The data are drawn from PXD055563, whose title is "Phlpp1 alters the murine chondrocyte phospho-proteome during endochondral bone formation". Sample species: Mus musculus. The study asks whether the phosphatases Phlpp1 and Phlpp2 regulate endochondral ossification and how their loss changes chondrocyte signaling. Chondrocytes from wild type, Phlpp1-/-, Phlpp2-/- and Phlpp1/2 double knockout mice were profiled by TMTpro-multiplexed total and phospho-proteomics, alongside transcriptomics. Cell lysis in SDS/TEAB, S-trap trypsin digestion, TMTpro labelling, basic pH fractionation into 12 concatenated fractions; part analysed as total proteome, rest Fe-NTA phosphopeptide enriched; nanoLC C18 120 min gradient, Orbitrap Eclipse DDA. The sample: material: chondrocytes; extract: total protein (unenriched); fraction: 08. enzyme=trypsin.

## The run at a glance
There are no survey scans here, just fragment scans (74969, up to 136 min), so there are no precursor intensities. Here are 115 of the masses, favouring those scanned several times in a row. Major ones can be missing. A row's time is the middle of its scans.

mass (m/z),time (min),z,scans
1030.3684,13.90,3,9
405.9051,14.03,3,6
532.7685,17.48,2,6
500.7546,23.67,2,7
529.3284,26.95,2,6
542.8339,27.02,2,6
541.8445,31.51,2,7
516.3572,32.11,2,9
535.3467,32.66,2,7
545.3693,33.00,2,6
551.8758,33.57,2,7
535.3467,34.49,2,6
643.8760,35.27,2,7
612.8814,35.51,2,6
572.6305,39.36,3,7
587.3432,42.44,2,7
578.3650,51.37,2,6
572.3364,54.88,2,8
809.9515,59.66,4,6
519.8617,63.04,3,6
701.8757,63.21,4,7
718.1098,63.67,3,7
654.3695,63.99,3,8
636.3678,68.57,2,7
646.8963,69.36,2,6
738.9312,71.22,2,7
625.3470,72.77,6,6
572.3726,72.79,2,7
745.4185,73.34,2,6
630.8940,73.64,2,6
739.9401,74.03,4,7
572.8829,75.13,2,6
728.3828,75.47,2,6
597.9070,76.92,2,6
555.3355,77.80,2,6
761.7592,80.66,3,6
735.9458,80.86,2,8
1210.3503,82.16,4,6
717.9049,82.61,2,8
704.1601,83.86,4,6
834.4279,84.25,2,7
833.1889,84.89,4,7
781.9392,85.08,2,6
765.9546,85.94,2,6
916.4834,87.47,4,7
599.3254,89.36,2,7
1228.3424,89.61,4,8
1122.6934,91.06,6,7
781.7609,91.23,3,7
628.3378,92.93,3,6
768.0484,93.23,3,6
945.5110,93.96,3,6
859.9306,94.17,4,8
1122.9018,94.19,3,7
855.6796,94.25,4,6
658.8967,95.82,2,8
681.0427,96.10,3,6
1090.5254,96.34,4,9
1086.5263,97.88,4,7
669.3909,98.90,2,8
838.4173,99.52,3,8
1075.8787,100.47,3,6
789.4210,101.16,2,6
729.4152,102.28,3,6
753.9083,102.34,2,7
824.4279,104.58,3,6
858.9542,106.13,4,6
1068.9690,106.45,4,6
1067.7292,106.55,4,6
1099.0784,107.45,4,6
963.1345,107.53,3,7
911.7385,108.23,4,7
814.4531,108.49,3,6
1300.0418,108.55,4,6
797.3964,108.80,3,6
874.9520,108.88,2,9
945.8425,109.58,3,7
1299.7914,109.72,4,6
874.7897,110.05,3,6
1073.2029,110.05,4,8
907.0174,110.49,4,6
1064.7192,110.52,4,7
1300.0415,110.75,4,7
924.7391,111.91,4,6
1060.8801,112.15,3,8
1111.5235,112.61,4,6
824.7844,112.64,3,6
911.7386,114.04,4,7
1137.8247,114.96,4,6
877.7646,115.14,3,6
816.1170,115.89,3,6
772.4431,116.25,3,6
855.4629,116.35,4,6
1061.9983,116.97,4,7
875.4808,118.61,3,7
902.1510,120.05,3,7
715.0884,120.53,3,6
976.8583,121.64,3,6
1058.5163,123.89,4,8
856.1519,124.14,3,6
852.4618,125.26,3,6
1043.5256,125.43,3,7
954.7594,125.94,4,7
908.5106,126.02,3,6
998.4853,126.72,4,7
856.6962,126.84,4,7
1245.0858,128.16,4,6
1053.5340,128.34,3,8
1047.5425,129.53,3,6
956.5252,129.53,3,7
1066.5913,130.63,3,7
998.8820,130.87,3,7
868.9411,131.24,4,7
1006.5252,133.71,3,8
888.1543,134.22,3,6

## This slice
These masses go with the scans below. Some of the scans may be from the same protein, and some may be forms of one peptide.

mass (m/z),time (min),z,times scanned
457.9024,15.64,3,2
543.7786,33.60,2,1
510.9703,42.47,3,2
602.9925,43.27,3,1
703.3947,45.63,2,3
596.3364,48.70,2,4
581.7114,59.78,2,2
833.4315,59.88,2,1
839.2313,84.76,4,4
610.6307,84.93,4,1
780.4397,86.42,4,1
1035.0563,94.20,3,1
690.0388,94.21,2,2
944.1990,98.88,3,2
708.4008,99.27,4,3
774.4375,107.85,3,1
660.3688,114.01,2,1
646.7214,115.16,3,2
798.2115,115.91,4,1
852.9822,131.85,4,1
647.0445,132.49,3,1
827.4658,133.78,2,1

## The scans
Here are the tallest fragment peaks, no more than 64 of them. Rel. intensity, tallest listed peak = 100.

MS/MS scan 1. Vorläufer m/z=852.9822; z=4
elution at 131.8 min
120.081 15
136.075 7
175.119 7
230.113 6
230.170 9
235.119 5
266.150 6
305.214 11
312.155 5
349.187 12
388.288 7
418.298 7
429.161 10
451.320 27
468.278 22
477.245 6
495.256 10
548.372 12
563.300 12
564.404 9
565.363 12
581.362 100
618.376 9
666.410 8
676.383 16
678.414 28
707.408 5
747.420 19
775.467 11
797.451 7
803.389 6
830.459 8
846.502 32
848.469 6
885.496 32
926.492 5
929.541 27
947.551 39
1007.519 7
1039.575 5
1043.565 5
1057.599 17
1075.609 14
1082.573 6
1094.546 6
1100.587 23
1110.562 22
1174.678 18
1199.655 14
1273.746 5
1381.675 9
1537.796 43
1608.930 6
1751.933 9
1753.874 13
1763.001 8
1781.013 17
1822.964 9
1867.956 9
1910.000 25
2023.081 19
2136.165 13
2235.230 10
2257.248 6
Assigned peaks: 136.08 is immonium Y, 230.11 is internal TQ, 235.12 is internal PH, 266.15 is internal PPA, 305.21 is cleaved tag, 451.32 is y1, 468.28 is b1, 495.26 is internal PPATQ, 565.36 is y2, 581.36 is b2, 666.41 is y3, 678.41 is b3, 775.47 is b4, 797.45 is y4, 846.50 is b5, 926.49 is y5, 929.54 is b6-H2O, 947.55 is b6, 1039.58 is y6, 1057.60 is b7-H2O, 1075.61 is b7, 1174.68 is b8, 1273.75 is b9, 1537.80 is y10, 1751.93 is y12, 1822.96 is y13, 1910.00 is y14, 2023.08 is y15, 2136.17 is y16, 2235.23 is y17, 2257.25 is b18
First choice: [TMTpro]-YLPPATQVVLISATLPHEILEMTNK[TMTpro] + a sodium ion in place of a proton (+21.982 Da) (site open) (confidence 90%)
From: Eukaryotic initiation factor 4A-III (Eif4a3, Q91VC3)

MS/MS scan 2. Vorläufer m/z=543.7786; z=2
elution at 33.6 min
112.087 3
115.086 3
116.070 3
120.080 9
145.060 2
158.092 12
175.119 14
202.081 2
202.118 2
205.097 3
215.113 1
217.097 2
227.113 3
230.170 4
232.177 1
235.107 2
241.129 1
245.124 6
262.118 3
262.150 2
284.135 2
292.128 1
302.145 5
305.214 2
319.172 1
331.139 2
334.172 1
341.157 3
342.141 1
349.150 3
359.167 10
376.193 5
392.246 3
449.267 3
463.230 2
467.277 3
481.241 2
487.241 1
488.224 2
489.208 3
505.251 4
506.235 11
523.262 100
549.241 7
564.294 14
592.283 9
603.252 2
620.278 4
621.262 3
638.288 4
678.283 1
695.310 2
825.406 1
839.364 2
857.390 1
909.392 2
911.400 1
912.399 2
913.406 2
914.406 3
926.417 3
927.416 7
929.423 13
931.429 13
Assigned peaks: 112.09 is immonium R-NH3, 120.08 is immonium F, 145.06 is internal GS, 158.09 is y1-NH3, 175.12 is y1, 202.08 is internal GGS, 205.10 is internal FG, 245.12 is y2-NH3, 262.12 is internal FGG, 262.15 is y2, 302.15 is y3-NH3, 305.21 is cleaved tag, 319.17 is y3, 349.15 is internal FGGS, 359.17 is y4-NH3, 376.19 is y4, 392.25 is b1, 449.27 is b2, 505.25 is y5-H2O, 506.24 is y5-NH3, 523.26 is y5, 564.29 is b3, 620.28 is y6-H2O, 621.26 is y6-NH3, 638.29 is y6, 678.28 is y7-NH3, 695.31 is y7, 825.41 is b6
First choice: [TMTpro]-SGN[Deamidated]FGGSR (confidence 99%)
From: Heterogeneous nuclear ribonucleoproteins A2/B1 (Hnrnpa2b1, O88569)

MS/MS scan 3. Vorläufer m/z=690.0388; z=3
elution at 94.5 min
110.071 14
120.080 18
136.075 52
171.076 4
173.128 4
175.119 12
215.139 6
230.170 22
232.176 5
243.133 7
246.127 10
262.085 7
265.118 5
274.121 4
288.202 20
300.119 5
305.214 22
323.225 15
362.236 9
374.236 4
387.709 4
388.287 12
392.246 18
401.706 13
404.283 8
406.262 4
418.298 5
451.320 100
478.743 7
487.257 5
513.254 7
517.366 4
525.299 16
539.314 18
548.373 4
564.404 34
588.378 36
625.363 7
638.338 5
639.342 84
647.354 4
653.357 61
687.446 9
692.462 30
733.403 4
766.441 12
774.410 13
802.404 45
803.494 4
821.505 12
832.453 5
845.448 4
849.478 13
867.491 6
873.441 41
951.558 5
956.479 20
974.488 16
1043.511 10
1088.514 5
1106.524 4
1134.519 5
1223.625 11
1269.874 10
Assigned peaks: 136.08 is immonium Y, 215.14 is internal LE-CO, 243.13 is internal LE, 246.13 is internal C[Carbamidomethyl]L-CO, 262.09 is internal TC[Carbamidomethyl], 274.12 is internal C[Carbamidomethyl]L, 305.21 is cleaved tag, 362.24 is b1, 451.32 is y1, 525.30 is b2, 564.40 is y2, 639.34 is b3, 692.46 is y4, 774.41 is a4, 802.40 is b4, 803.49 is y5-H2O, 821.51 is y5, 845.45 is a5, 873.44 is b5, 956.48 is b6-H2O, 974.49 is b6, 1106.52 is a7, 1134.52 is b7
First choice: [TMTpro]-GYNYATC[Carbamidomethyl]LEGALK[TMTpro] (confidence 99%)
From: Glutamine--fructose-6-phosphate aminotransferase [isomerizing] 2 (Gfpt2, Q9Z2Z9)

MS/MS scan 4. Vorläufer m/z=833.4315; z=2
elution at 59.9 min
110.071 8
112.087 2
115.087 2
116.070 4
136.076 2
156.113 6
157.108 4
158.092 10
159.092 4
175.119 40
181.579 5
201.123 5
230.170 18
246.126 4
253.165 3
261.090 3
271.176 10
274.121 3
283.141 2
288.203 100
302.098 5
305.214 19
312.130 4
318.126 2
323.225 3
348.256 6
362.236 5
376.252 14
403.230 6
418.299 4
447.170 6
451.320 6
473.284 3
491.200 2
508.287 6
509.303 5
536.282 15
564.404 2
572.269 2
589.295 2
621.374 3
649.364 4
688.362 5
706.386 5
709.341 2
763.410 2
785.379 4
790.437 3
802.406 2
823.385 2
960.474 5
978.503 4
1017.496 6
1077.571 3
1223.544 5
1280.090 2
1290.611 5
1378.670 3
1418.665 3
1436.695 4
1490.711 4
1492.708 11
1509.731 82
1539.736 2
Assigned peaks: 112.09 is immonium R-NH3, 157.11 is y1-H2O, 158.09 is y1-NH3, 175.12 is y1, 246.13 is internal C[Carbamidomethyl]I-CO, 271.18 is y2-NH3, 274.12 is internal C[Carbamidomethyl]I, 288.20 is y2, 302.10 is internal GED, 305.21 is cleaved tag, 348.26 is a1, 376.25 is b1, 403.23 is y3, 508.29 is a2, 536.28 is b2, 572.27 is y5-NH3, 589.30 is y5, 621.37 is a3, 649.36 is b3, 688.36 is y6, 706.39 is b4, 763.41 is b5, 785.38 is y7-NH3, 802.41 is y7, 960.47 is y9, 978.50 is b7, 1017.50 is y10, 1077.57 is b8, 1290.61 is y12, 1378.67 is b11
First choice: [TMTpro]-AC[Carbamidomethyl]IGGTNVGEDIR (confidence 99%)
From: Eukaryotic initiation factor 4A-III (Eif4a3, Q91VC3)

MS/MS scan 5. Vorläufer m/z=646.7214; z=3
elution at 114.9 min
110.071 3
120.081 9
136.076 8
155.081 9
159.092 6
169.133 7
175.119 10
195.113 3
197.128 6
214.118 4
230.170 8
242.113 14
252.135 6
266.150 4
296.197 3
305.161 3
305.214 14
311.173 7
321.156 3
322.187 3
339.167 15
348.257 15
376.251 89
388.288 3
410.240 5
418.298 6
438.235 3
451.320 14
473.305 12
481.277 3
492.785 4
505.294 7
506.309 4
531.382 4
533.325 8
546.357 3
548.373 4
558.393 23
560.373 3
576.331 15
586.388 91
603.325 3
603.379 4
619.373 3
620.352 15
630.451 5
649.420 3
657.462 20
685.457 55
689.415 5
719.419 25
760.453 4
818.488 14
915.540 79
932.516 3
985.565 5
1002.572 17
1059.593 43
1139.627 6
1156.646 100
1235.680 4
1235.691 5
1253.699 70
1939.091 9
Assigned peaks: 120.08 is immonium F, 155.08 is internal PG, 169.13 is internal VP-CO, 175.12 is y1, 195.11 is internal PP, 197.13 is internal VP, 214.12 is internal VN, 242.11 is internal PGS, 252.14 is internal PPG, 296.20 is internal PVV, 305.16 is y2-NH3, 305.21 is cleaved tag, 322.19 is y2, 339.17 is internal PPGS, 348.26 is a1, 376.25 is b1, 410.24 is internal PVVN, 438.24 is internal PGSPV, 473.31 is b2, 481.28 is internal PVVNA, 492.79 is y9-H2O²⁺, 506.31 is y4, 558.39 is a3, 586.39 is b3, 603.33 is y5-NH3, 620.35 is y5, 657.46 is a4, 685.46 is b4, 719.42 is y6, 818.49 is y7, 915.54 is y8, 1002.57 is y9, 1059.59 is y10, 1139.63 is y11-NH3, 1156.65 is y11, 1235.69 is y12-H2O, 1253.70 is y12
First choice: [TMTpro]-APLVPPGSPVVNALFR (confidence 99%)
From: Inositol-3-phosphate synthase 1 (Isyna1, Q9JHU9)

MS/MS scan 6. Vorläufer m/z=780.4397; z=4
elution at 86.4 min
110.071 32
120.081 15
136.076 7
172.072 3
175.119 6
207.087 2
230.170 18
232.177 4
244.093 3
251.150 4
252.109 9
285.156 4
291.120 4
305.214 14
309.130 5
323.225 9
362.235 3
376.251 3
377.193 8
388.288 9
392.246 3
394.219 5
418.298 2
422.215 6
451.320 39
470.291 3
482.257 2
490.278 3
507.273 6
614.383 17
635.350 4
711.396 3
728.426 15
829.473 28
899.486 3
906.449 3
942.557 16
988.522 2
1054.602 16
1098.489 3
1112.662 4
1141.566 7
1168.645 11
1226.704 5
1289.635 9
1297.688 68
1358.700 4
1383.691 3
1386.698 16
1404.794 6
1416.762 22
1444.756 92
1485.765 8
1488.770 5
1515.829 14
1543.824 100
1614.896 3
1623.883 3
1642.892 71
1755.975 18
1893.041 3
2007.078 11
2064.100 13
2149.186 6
Assigned peaks: 110.07 is immonium H, 120.08 is immonium F, 136.08 is immonium Y, 172.07 is internal NG, 244.09 is internal NE, 251.15 is internal IH, 252.11 is internal HN, 285.16 is internal NGI, 305.21 is cleaved tag, 309.13 is internal HNG, 392.25 is b1, 422.22 is internal IHNG, 451.32 is y1, 470.29 is b3²⁺, 507.27 is b2, 614.38 is y2, 711.40 is y3-NH3, 728.43 is y3, 829.47 is y4, 942.56 is y5, 1054.60 is b4, 1112.66 is y7, 1168.65 is b5, 1226.70 is y8, 1297.69 is b6, 1416.76 is a7, 1444.76 is b7, 1515.83 is a8, 1543.82 is b8, 1614.90 is a9, 1642.89 is b9, 1755.98 is b10, 1893.04 is b11, 2007.08 is b12, 2064.10 is b13
First choice: [TMTpro]-SDK[TMTpro]DNEFVVIHNGIITNYK[TMTpro] (confidence 99%)
From: Glutamine--fructose-6-phosphate aminotransferase [isomerizing] 2 (Gfpt2, Q9Z2Z9)

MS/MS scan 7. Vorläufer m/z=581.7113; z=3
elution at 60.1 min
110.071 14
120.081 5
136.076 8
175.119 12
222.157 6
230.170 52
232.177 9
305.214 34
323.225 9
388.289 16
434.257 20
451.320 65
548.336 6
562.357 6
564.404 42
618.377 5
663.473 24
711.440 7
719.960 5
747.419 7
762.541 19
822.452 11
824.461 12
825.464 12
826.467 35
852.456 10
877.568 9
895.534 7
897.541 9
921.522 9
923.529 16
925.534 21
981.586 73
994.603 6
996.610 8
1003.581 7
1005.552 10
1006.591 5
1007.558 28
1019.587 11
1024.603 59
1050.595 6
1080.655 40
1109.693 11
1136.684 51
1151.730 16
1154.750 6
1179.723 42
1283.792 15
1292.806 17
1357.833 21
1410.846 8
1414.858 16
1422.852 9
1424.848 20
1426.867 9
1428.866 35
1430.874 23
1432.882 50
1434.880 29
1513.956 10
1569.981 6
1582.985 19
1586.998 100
Assigned peaks: 305.21 is cleaved tag, 434.26 is b1, 451.32 is y1, 564.40 is y2, 663.47 is y3, 762.54 is y4, 877.57 is y5, 981.59 is b3, 1080.66 is b4, 1151.73 is a5, 1179.72 is b5, 1292.81 is b6
First choice: [TMTpro]-EK[TMTpro]DVVIK[TMTpro] (confidence 99%)
From: Leucine-rich PPR motif-containing protein, mitochondrial (Lrpprc, Q6PB66)

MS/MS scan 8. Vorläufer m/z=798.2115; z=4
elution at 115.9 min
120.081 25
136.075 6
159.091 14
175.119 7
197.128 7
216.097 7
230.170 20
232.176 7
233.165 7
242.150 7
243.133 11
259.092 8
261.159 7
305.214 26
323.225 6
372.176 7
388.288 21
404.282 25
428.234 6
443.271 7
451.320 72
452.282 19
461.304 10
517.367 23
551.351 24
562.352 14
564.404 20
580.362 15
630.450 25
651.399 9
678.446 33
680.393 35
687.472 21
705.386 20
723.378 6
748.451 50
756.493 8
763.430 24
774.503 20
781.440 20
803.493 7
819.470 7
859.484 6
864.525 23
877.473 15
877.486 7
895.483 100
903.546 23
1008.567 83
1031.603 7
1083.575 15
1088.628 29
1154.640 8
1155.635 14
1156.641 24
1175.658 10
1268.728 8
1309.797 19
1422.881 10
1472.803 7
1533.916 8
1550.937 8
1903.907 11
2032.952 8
Assigned peaks: 120.08 is immonium F, 216.10 is internal TN, 233.17 is internal LF-CO, 242.15 is internal IQ, 243.13 is internal LE, 259.09 is internal EE, 261.16 is internal LF, 305.21 is cleaved tag, 372.18 is internal LEE, 451.32 is y1, 452.28 is b1, 551.35 is b2, 562.35 is y2-H2O, 580.36 is y2, 651.40 is y3, 680.39 is b3, 748.45 is y4, 763.43 is b4-H2O, 781.44 is b4, 803.49 is internal QIK[TMTpro]E, 859.48 is y5-H2O, 877.47 is b5-H2O, 877.49 is y5, 895.48 is b5, 1008.57 is b6, 1155.64 is b7, 1268.73 is b8, 1309.80 is y6, 1422.88 is y7, 1533.92 is y8-NH3, 1550.94 is y8
First choice: [TMTpro]-FVETNLFLEEIQIK[TMTpro]EPAEK[TMTpro] (confidence 99%)
From: N-terminal kinase-like protein (Scyl1, Q9EQC5)
Probable second peptide in the scan: [TMTpro]-VLLGSEQGSLQLWNIK[TMTpro]/3 at m/z 798.47, with 517.37 is b2, 564.40 is y2, 630.45 is b3, 678.45 is y3, 687.47 is b4, 774.50 is b5, 864.53 is y4, 903.55 is b6, 1031.60 is b7, 1088.63 is b8, 1175.66 is b9

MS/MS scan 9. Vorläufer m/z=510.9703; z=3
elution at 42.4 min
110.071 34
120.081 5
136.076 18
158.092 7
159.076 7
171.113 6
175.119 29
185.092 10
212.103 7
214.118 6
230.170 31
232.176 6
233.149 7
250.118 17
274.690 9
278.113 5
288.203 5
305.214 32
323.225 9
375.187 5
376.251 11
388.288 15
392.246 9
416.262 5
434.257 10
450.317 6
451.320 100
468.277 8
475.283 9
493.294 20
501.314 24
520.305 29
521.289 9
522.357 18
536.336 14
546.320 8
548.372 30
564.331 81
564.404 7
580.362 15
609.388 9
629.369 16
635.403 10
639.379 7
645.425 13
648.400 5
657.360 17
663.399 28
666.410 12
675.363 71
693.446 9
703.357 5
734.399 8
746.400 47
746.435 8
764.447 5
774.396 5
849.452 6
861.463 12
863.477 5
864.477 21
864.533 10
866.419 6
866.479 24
Assigned peaks: 305.21 is cleaved tag, 392.25 is b1, 451.32 is y1, 475.28 is b2-H2O, 493.29 is b2, 522.36 is y2, 536.34 is a3, 546.32 is b3-H2O, 564.33 is b3, 609.39 is y3, 635.40 is a4, 648.40 is y4-H2O, 663.40 is b4, 666.41 is y4, 746.44 is b5-H2O, 764.45 is b5
First choice: [TMTpro]-STAVTTGSAK[TMTpro] (confidence 99%)
From: RNA-binding protein Raly (Raly, Q64012)

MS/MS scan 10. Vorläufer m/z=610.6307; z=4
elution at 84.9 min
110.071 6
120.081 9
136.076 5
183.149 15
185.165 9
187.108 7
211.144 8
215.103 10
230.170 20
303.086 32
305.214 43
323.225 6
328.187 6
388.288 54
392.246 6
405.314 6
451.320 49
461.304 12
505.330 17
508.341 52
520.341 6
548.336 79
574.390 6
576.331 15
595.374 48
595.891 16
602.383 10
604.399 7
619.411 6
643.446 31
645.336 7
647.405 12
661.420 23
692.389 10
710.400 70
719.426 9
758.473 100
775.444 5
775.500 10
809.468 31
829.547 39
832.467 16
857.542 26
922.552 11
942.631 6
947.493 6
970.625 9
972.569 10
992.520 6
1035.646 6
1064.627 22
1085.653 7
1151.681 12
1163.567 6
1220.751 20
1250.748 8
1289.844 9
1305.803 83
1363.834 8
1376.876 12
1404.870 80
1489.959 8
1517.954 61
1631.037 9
Assigned peaks: 183.15 is internal PL-CO, 187.11 is internal DV-CO, 211.14 is internal PL, 215.10 is internal DV, 305.21 is cleaved tag, 328.19 is internal DVI, 451.32 is y1, 508.34 is y2, 520.34 is a2, 548.34 is b2, 595.37 is y3, 595.89 is b5²⁺, 643.45 is internal K[TMTpro]PL, 647.41 is internal K[TMTpro]DV, 661.42 is internal LK[TMTpro]D, 692.39 is y4-H2O, 710.40 is y4, 758.47 is b4, 775.50 is y13³⁺, 809.47 is y5, 857.54 is internal PLK[TMTpro]DV, 922.55 is y6, 970.63 is internal PLK[TMTpro]DVI, 1035.65 is y7, 1305.80 is b6, 1376.88 is a7, 1404.87 is b7, 1489.96 is a8, 1517.95 is b8, 1631.04 is b9
First choice: DK[TMTpro]PLK[TMTpro]DVIIVDSGK[TMTpro] (confidence 99%)
From: Peptidyl-prolyl cis-trans isomerase B (Ppib, P24369)

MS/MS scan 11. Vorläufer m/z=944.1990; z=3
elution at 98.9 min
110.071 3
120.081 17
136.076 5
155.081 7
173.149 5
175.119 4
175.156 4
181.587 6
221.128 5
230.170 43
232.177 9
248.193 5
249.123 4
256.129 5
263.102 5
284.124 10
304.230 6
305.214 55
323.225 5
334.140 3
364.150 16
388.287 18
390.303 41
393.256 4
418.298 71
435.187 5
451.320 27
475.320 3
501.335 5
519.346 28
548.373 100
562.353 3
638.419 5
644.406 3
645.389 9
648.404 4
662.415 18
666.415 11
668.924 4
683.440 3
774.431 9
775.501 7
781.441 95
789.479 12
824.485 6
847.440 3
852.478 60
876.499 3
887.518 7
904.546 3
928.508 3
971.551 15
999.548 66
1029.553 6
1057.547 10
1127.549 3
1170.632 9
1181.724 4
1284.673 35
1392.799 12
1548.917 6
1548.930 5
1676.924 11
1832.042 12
Assigned peaks: 120.08 is immonium F, 155.08 is internal PG, 221.13 is internal TF-CO, 249.12 is internal TF, 263.10 is internal FD, 284.12 is internal PGE, 305.21 is cleaved tag, 334.14 is internal FDA, 364.15 is internal TFD, 390.30 is a1, 418.30 is b1, 435.19 is internal TFDA, 451.32 is y1, 501.34 is b2-H2O, 519.35 is b2, 548.37 is y2, 562.35 is internal K[TMTpro]E, 638.42 is a3, 644.41 is y3-H2O, 645.39 is y3-NH3, 648.40 is b3-H2O, 662.42 is y3, 666.42 is b3, 668.92 is y6²⁺, 774.43 is internal EPDK[TMTpro], 775.50 is y4, 781.44 is b4, 789.48 is internal K[TMTpro]ELN, 824.49 is a5, 852.48 is b5, 887.52 is y5-NH3, 904.55 is y5, 928.51 is internal PGEPDK[TMTpro], 971.55 is a6, 999.55 is b6, 1548.93 is y8, 1832.04 is y11
First choice: [TMTpro]-ITFDAFPGEPDK[TMTpro]ELNPK[TMTpro] (confidence 99%)
From: Aminoacyl tRNA synthase complex-interacting multifunctional protein 1 (Aimp1, P31230)

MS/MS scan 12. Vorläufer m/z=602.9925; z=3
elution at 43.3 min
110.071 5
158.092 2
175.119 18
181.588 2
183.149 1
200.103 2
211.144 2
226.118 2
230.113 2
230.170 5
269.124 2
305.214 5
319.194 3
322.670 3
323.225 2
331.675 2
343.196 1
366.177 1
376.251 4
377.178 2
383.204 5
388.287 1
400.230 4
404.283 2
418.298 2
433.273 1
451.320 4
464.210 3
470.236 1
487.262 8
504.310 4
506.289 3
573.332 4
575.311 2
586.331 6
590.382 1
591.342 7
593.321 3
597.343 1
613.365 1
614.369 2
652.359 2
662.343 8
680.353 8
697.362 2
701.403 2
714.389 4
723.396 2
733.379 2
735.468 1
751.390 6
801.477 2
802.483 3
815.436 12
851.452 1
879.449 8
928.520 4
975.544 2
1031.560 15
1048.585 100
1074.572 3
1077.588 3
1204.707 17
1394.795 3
Assigned peaks: 158.09 is y1-NH3, 175.12 is y1, 305.21 is cleaved tag, 343.20 is internal QIT, 383.20 is y3-NH3, 400.23 is y3, 470.24 is y4-NH3, 487.26 is y4, 506.29 is b3, 575.31 is b4-H2O, 586.33 is y5, 593.32 is b4, 652.36 is a5, 662.34 is b5-H2O, 680.35 is b5, 697.36 is y6-NH3, 714.39 is y6, 723.40 is a6, 733.38 is b6-H2O, 751.39 is b6, 815.44 is y7, 851.45 is a7, 879.45 is b7, 928.52 is y8
First choice: [TMTpro]-GSGSSAQITQVSPQR (confidence 99%)
From: Integrin beta-3 (Itgb3, O54890)

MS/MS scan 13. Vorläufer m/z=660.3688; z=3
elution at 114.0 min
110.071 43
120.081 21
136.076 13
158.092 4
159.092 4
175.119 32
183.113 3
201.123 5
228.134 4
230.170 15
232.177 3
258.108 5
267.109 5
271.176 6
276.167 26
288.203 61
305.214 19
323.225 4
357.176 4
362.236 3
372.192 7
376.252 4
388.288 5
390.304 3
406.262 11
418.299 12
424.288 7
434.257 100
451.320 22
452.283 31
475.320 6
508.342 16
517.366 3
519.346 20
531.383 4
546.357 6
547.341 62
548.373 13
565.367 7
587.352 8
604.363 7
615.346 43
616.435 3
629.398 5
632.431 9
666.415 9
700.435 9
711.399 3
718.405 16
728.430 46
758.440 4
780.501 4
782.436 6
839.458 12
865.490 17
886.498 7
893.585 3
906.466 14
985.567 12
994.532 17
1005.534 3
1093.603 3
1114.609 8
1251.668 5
Assigned peaks: 110.07 is immonium H, 120.08 is immonium F, 136.08 is immonium Y, 158.09 is y1-NH3, 175.12 is y1, 228.13 is internal VQ, 258.11 is internal QE, 267.11 is internal HE, 271.18 is y2-NH3, 288.20 is y2, 305.21 is cleaved tag, 357.18 is internal EVQ, 424.29 is a1, 452.28 is b1, 587.35 is a2, 615.35 is b2, 629.40 is y5, 700.44 is a3, 728.43 is b3, 758.44 is y6, 865.49 is b4, 886.50 is y7, 985.57 is y8, 994.53 is b5, 1093.60 is b6, 1114.61 is y9, 1251.67 is y10
First choice: [TMTpro]-FYIHEVQELIDIR (confidence 99%)
From: Probable E3 ubiquitin-protein ligase HERC4 (Herc4, Q6PAV2)

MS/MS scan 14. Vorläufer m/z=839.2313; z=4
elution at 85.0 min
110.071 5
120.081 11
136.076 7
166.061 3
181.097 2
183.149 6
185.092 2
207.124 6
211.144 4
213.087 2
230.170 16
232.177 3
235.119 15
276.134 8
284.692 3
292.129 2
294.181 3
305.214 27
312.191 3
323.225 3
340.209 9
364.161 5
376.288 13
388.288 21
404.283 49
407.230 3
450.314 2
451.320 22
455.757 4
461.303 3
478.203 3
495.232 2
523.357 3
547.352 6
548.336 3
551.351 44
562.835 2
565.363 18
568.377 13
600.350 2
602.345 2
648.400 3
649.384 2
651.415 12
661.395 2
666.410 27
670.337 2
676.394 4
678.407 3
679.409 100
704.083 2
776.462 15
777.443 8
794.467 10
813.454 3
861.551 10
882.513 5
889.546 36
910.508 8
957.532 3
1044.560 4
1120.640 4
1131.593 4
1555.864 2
Assigned peaks: 110.07 is immonium H, 120.08 is immonium F, 136.08 is immonium Y, 183.15 is internal PL-CO, 207.12 is internal PH-CO, 211.14 is internal PL, 235.12 is internal PH, 276.13 is internal FQ, 292.13 is internal YQ, 294.18 is internal PLT-H2O, 305.21 is cleaved tag, 312.19 is internal PLT, 364.16 is internal PHE, 376.29 is a1, 404.28 is b1, 451.32 is y1, 478.20 is internal PHEN, 523.36 is a2, 547.35 is y2-H2O, 548.34 is y2-NH3, 551.35 is b2, 565.36 is y2, 600.35 is b10³⁺, 648.40 is y3-H2O, 649.38 is y3-NH3, 651.42 is a3, 661.40 is b3-H2O, 666.41 is y3, 676.39 is internal ENK[TMTpro], 679.41 is b3, 704.08 is b13³⁺, 776.46 is b4, 777.44 is y4-NH3, 794.47 is y4, 813.45 is internal HENK[TMTpro], 861.55 is a5, 889.55 is b5, 910.51 is internal PHENK[TMTpro], 957.53 is y5, 1044.56 is y6, 1131.59 is y7, 1555.86 is y11
First choice: [TMTpro]-VFQPLPHENK[TMTpro]PLTLSSYQTNK[TMTpro] (confidence 99%)
From: Cystatin-B (Cstb, Q62426)

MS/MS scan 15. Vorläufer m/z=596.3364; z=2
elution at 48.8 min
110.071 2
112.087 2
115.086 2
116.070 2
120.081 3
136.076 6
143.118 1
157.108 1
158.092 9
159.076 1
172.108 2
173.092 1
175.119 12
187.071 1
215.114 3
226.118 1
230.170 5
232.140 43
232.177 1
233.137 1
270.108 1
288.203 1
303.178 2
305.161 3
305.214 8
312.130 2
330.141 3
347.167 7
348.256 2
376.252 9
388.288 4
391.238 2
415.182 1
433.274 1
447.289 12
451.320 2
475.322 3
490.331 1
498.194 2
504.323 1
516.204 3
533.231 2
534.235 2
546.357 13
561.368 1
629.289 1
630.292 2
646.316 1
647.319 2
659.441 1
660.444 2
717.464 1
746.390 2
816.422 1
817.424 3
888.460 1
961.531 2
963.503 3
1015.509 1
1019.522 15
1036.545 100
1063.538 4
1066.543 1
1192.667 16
Assigned peaks: 112.09 is immonium R-NH3, 157.11 is y1-H2O, 158.09 is y1-NH3, 175.12 is y1, 215.11 is y2-NH3, 232.14 is y2, 305.21 is cleaved tag, 330.14 is y3-NH3, 347.17 is y3, 348.26 is a1, 376.25 is b1, 415.18 is internal LGEN[Deamidated], 447.29 is b2, 516.20 is y5-NH3, 533.23 is y5, 546.36 is b3, 629.29 is y6-NH3, 646.32 is y6, 659.44 is b4, 816.42 is y8
First choice: [TMTpro]-AAVLGEN[Deamidated]GR (confidence 99%)
From: RNA-binding protein Raly (Raly, Q64012)

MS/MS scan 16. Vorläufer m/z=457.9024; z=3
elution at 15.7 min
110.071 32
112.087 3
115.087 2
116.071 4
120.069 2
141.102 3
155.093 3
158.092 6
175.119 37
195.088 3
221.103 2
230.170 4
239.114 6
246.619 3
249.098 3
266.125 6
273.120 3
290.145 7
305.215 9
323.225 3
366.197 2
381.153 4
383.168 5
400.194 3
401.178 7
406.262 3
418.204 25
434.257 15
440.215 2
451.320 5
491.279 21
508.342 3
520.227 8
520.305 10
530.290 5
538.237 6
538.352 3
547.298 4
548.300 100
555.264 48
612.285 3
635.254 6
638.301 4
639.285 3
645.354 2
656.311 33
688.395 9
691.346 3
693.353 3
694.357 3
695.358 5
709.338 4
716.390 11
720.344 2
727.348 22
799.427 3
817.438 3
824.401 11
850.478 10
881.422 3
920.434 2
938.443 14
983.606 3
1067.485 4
Assigned peaks: 110.07 is immonium H, 112.09 is immonium R-NH3, 158.09 is y1-NH3, 175.12 is y1, 221.10 is internal TH-H2O, 239.11 is internal TH, 266.13 is internal HQ, 273.12 is y2-NH3, 290.15 is y2, 305.22 is cleaved tag, 381.15 is internal HQD, 400.19 is y3-H2O, 401.18 is y3-NH3, 406.26 is a1, 418.20 is y3, 434.26 is b1, 491.28 is b2, 520.31 is a3, 530.29 is b3-H2O, 538.24 is y4-NH3, 548.30 is b3, 555.26 is y4, 638.30 is y5-H2O, 639.29 is y5-NH3, 645.35 is b4, 656.31 is y5, 688.40 is a5, 709.34 is y6-H2O, 716.39 is b5, 727.35 is y6, 799.43 is b6-H2O, 817.44 is b6, 824.40 is y7, 881.42 is y8, 920.43 is y9-H2O, 938.44 is y9
First choice: [TMTpro]-EGGPATHQDR (confidence 99%)
From: Microtubule-associated serine/threonine-protein kinase 4 (Mast4, Q811L6)

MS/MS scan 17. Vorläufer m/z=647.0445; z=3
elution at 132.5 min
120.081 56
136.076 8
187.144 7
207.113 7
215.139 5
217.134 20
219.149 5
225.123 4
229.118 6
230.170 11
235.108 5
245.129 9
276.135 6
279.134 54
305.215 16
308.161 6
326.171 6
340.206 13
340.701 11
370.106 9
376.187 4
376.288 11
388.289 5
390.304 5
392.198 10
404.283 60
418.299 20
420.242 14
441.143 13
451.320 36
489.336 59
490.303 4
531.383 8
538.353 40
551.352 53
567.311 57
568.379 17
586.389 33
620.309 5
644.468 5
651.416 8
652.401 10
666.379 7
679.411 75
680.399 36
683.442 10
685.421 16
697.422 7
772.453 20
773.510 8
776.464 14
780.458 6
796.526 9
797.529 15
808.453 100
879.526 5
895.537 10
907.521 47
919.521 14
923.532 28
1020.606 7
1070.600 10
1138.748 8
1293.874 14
Assigned peaks: 120.08 is immonium F, 305.22 is cleaved tag, 420.24 is b1, 451.32 is y1, 538.35 is y2, 567.31 is b2, 652.40 is a3, 680.40 is b3, 685.42 is y3, 772.45 is y4, 780.46 is a4, 808.45 is b4, 879.53 is a5, 907.52 is b5, 919.52 is y5, 1020.61 is b6
First choice: [TMTpro]-DFLQVIFSFSK[TMTpro] (confidence 99%)
From: Leucine-rich PPR motif-containing protein, mitochondrial (Lrpprc, Q6PB66)

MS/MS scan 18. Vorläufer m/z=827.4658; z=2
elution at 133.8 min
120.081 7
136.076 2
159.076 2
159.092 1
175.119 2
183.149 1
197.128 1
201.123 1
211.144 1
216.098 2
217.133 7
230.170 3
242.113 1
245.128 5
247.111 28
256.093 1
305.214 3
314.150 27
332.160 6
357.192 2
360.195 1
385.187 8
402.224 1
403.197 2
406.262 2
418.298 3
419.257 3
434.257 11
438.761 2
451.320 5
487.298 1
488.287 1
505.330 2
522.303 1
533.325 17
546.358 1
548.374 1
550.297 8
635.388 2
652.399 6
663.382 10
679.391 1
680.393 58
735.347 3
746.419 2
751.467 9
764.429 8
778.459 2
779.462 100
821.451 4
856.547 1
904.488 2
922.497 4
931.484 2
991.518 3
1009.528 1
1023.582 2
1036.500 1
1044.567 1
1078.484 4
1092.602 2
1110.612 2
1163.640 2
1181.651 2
Assigned peaks: 120.08 is immonium F, 159.08 is internal SA, 183.15 is internal LP-CO, 197.13 is internal VP, 211.14 is internal LP, 217.13 is internal PF-CO, 245.13 is internal PF, 247.11 is y2, 305.21 is cleaved tag, 314.15 is internal PFS-H2O, 332.16 is internal PFS, 360.20 is y3, 403.20 is internal PFSA, 406.26 is a1, 434.26 is b1, 505.33 is a2, 533.33 is b2, 652.40 is a3, 680.39 is b3, 751.47 is a4, 779.46 is b4, 1023.58 is b6, 1092.60 is b7-H2O, 1110.61 is b7, 1163.64 is b8-H2O, 1181.65 is b8
First choice: [TMTpro]-EVFVPFSALLPM (confidence 99%)
From: Inositol-3-phosphate synthase 1 (Isyna1, Q9JHU9)

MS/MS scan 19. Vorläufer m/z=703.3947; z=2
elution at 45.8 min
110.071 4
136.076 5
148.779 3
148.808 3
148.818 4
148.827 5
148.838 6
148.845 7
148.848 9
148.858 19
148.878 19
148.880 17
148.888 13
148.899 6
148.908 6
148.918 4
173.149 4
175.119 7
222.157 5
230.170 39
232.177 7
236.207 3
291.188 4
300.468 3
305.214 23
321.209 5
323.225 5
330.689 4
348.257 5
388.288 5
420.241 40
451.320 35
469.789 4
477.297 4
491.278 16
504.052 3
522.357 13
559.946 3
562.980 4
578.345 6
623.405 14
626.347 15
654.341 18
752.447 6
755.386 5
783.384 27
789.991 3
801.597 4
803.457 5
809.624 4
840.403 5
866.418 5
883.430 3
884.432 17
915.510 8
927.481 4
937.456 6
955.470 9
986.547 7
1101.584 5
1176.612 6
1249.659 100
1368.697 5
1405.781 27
Assigned peaks: 136.08 is immonium Y, 305.21 is cleaved tag, 420.24 is b1, 451.32 is y1, 491.28 is b2, 522.36 is y2, 623.41 is y3, 626.35 is a3, 654.34 is b3, 752.45 is y4, 755.39 is a4, 783.38 is b4, 866.42 is b5-H2O, 884.43 is b5, 915.51 is y5, 937.46 is b6-H2O, 955.47 is b6, 986.55 is y6, 1405.78 is precursor
First choice: [TMTpro]-DAYETAK[TMTpro] (confidence 99%)
From: [Pyruvate dehydrogenase (acetyl-transferring)] kinase isozyme 3, mitochondrial (Pdk3, Q922H2)

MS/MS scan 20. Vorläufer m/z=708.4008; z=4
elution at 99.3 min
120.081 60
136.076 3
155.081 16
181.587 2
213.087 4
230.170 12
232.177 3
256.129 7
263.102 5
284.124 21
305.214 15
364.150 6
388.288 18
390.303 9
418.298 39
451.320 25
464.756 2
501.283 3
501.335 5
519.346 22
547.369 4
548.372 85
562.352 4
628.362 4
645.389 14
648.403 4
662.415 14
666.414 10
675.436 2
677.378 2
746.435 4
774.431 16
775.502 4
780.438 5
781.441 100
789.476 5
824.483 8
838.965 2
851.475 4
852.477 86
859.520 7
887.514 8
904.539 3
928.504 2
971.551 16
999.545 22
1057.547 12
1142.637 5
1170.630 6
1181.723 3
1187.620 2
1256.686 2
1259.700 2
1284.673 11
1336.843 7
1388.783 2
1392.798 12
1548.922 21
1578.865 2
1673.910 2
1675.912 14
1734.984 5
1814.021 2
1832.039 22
Same neutral mass as scan 11, at another charge and at about the same time. The peaks in common include scan 11's b6, y1, y2, y3, y4, y5, y8 and y11.
Assigned peaks: 120.08 is immonium F, 155.08 is internal PG, 213.09 is internal PD, 263.10 is internal FD, 284.12 is internal PGE, 305.21 is cleaved tag, 364.15 is internal TFD, 390.30 is a1, 418.30 is b1, 451.32 is y1, 501.34 is b2-H2O, 519.35 is b2, 548.37 is y2, 562.35 is internal K[TMTpro]E, 645.39 is y3-NH3, 648.40 is b3-H2O, 662.42 is y3, 666.41 is b3, 675.44 is internal K[TMTpro]EL, 677.38 is internal DK[TMTpro]E, 774.43 is internal EPDK[TMTpro], 775.50 is y4, 781.44 is b4, 789.48 is internal K[TMTpro]ELN, 824.48 is a5, 852.48 is b5, 887.51 is y5-NH3, 904.54 is y5, 928.50 is internal PGEPDK[TMTpro], 971.55 is a6, 999.55 is b6, 1336.84 is y6, 1548.92 is y8, 1734.98 is y10, 1814.02 is y11-H2O, 1832.04 is y11
First choice: [TMTpro]-ITFDAFPGEPDK[TMTpro]ELNPK[TMTpro] (confidence 99%)
From: Aminoacyl tRNA synthase complex-interacting multifunctional protein 1 (Aimp1, P31230)

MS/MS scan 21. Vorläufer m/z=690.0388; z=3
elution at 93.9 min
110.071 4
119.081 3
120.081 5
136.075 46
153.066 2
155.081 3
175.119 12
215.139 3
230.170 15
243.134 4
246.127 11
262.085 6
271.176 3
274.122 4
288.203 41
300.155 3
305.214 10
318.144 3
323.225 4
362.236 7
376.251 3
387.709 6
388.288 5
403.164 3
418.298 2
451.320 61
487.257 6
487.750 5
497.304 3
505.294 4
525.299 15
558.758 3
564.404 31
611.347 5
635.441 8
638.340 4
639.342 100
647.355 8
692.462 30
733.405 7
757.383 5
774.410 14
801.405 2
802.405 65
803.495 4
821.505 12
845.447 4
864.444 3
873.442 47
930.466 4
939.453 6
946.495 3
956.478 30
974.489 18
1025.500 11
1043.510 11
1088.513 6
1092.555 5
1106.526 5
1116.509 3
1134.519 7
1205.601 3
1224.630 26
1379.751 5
The same precursor as scan 3. Recurring here: scan 3's b4, b5, b6, b7, y1, y2, y4 and y5.
Assigned peaks: 136.08 is immonium Y, 215.14 is internal LE-CO, 243.13 is internal LE, 246.13 is internal C[Carbamidomethyl]L-CO, 262.09 is internal TC[Carbamidomethyl], 274.12 is internal C[Carbamidomethyl]L, 300.16 is internal LEG, 305.21 is cleaved tag, 362.24 is b1, 403.16 is internal C[Carbamidomethyl]LE, 451.32 is y1, 497.30 is a2, 525.30 is b2, 564.40 is y2, 611.35 is a3, 635.44 is y3, 639.34 is b3, 692.46 is y4, 774.41 is a4, 802.41 is b4, 803.50 is y5-H2O, 821.51 is y5, 845.45 is a5, 873.44 is b5, 946.50 is a6, 956.48 is b6-H2O, 974.49 is b6, 1106.53 is a7, 1116.51 is b7-H2O, 1134.52 is b7
First choice: [TMTpro]-GYNYATC[Carbamidomethyl]LEGALK[TMTpro] (confidence 99%)
From: Glutamine--fructose-6-phosphate aminotransferase [isomerizing] 2 (Gfpt2, Q9Z2Z9)
Probable second peptide in the scan: [TMTpro]-AEIDMLDIR/2 at m/z 690.38, with 175.12 is y1, 288.20 is y2, 505.29 is b2, 647.36 is y5, 733.41 is b4, 864.44 is b5, 1092.56 is b7

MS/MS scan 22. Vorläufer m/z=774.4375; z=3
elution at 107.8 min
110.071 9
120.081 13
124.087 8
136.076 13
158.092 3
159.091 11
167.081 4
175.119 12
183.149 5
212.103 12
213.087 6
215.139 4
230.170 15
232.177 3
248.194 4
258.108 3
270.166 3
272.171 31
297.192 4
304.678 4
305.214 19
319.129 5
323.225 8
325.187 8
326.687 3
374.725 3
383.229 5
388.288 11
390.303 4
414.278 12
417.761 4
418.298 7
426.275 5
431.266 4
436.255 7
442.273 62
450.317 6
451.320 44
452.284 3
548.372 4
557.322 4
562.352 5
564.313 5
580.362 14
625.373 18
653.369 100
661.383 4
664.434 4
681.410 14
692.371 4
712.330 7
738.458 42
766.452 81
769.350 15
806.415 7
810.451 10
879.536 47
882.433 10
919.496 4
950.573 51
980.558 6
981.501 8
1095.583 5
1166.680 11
Assigned peaks: 110.07 is immonium H, 136.08 is immonium Y, 212.10 is internal PN, 270.17 is b2²⁺, 305.21 is cleaved tag, 325.19 is internal PNI, 374.73 is b4-H2O²⁺, 414.28 is a1, 431.27 is b5-H2O²⁺, 442.27 is b1, 451.32 is y1, 557.32 is b7²⁺, 562.35 is y2-H2O, 580.36 is y2, 625.37 is a3, 653.37 is b3, 681.41 is y3, 738.46 is a4, 766.45 is b4, 810.45 is y4, 879.54 is b5, 950.57 is b6, 980.56 is y6, 1095.58 is y7
First choice: [TMTpro]-HPNILAYIDGLETEK[TMTpro] (confidence 99%)
From: N-terminal kinase-like protein (Scyl1, Q9EQC5)

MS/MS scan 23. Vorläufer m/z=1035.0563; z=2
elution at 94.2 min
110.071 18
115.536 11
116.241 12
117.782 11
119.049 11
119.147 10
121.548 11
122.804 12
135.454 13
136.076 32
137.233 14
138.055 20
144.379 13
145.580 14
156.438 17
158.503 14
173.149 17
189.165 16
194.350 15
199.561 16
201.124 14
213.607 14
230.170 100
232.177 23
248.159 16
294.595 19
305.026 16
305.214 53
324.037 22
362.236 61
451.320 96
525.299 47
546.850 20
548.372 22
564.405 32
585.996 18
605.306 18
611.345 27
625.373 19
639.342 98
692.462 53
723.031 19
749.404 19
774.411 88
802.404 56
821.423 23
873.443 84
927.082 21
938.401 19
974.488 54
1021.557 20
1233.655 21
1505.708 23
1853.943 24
Assigned peaks: 136.08 is immonium Y, 305.21 is cleaved tag, 362.24 is b1, 451.32 is y1, 525.30 is b2, 564.41 is y2, 611.35 is a3, 639.34 is b3, 692.46 is y4, 774.41 is a4, 802.40 is b4, 873.44 is b5, 974.49 is b6
First choice: [TMTpro]-GYNYATC[Carbamidomethyl]LEGALK[TMTpro] via the M+1 peak (confidence 99%)
From: Glutamine--fructose-6-phosphate aminotransferase [isomerizing] 2 (Gfpt2, Q9Z2Z9)

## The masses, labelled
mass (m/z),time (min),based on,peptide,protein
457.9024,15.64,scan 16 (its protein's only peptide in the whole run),[TMTpro]-EGGPATHQDR,Mast4 (rests on one peptide)
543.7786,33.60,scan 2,[TMTpro]-SGN[Deamidated]FGGSR,Hnrnpa2b1
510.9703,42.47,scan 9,[TMTpro]-STAVTTGSAK[TMTpro],Raly
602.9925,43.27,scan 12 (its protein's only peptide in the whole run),[TMTpro]-GSGSSAQITQVSPQR,Itgb3 (rests on one peptide)
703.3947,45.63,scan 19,[TMTpro]-DAYETAK[TMTpro],Pdk3
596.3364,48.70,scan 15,[TMTpro]-AAVLGEN[Deamidated]GR,Raly
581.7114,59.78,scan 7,[TMTpro]-EK[TMTpro]DVVIK[TMTpro],Lrpprc
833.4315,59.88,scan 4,[TMTpro]-AC[Carbamidomethyl]IGGTNVGEDIR,Eif4a3
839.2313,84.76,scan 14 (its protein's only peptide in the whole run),[TMTpro]-VFQPLPHENK[TMTpro]PLTLSSYQTNK[TMTpro],Cstb (rests on one peptide)
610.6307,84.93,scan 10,DK[TMTpro]PLK[TMTpro]DVIIVDSGK[TMTpro],Ppib
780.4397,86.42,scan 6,[TMTpro]-SDK[TMTpro]DNEFVVIHNGIITNYK[TMTpro],Gfpt2
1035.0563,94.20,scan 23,[TMTpro]-GYNYATC[Carbamidomethyl]LEGALK[TMTpro] via the M+1 peak,Gfpt2
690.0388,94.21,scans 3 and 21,[TMTpro]-GYNYATC[Carbamidomethyl]LEGALK[TMTpro],Gfpt2
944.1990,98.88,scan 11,[TMTpro]-ITFDAFPGEPDK[TMTpro]ELNPK[TMTpro],Aimp1
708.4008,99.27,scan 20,[TMTpro]-ITFDAFPGEPDK[TMTpro]ELNPK[TMTpro],Aimp1
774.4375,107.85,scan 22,[TMTpro]-HPNILAYIDGLETEK[TMTpro],Scyl1
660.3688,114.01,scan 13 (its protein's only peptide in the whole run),[TMTpro]-FYIHEVQELIDIR,Herc4 (rests on one peptide)
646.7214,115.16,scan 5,[TMTpro]-APLVPPGSPVVNALFR,Isyna1
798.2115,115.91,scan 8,[TMTpro]-FVETNLFLEEIQIK[TMTpro]EPAEK[TMTpro],Scyl1
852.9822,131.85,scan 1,"[TMTpro]-YLPPATQVVLISATLPHEILEMTNK[TMTpro] plus a sodium ion in place of a proton (+21.982 Da), site not determined",Eif4a3
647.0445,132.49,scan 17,[TMTpro]-DFLQVIFSFSK[TMTpro],Lrpprc
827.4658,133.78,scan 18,[TMTpro]-EVFVPFSALLPM,Isyna1

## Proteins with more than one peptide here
- Scans 1 and 4: 2 peptides of Eukaryotic initiation factor 4A-III (Eif4a3, Q91VC3). These scans cover residues 139-151 and 207-231 of its 411 residues.
- Scans 3, 6, 21 and 23: 2 peptides of Glutamine--fructose-6-phosphate aminotransferase [isomerizing] 2 (Gfpt2, Q9Z2Z9). These scans cover residues 109-127 and 547-559 of its 682 residues.
- Scans 5 and 18: 2 peptides of Inositol-3-phosphate synthase 1 (Isyna1, Q9JHU9). These scans cover residues 118-129 and 466-481 of its 557 residues.
- Scans 7 and 17: 2 peptides of Leucine-rich PPR motif-containing protein, mitochondrial (Lrpprc, Q6PB66). These scans cover residues 303-313 and 775-781 of its 1392 residues.
- Scans 8 and 22: 2 peptides of N-terminal kinase-like protein (Scyl1, Q9EQC5). These scans cover residues 73-87 and 272-290 of its 806 residues.
- Scans 9 and 15: 2 peptides of RNA-binding protein Raly (Raly, Q64012). These scans cover residues 70-78 and 170-179 of its 312 residues.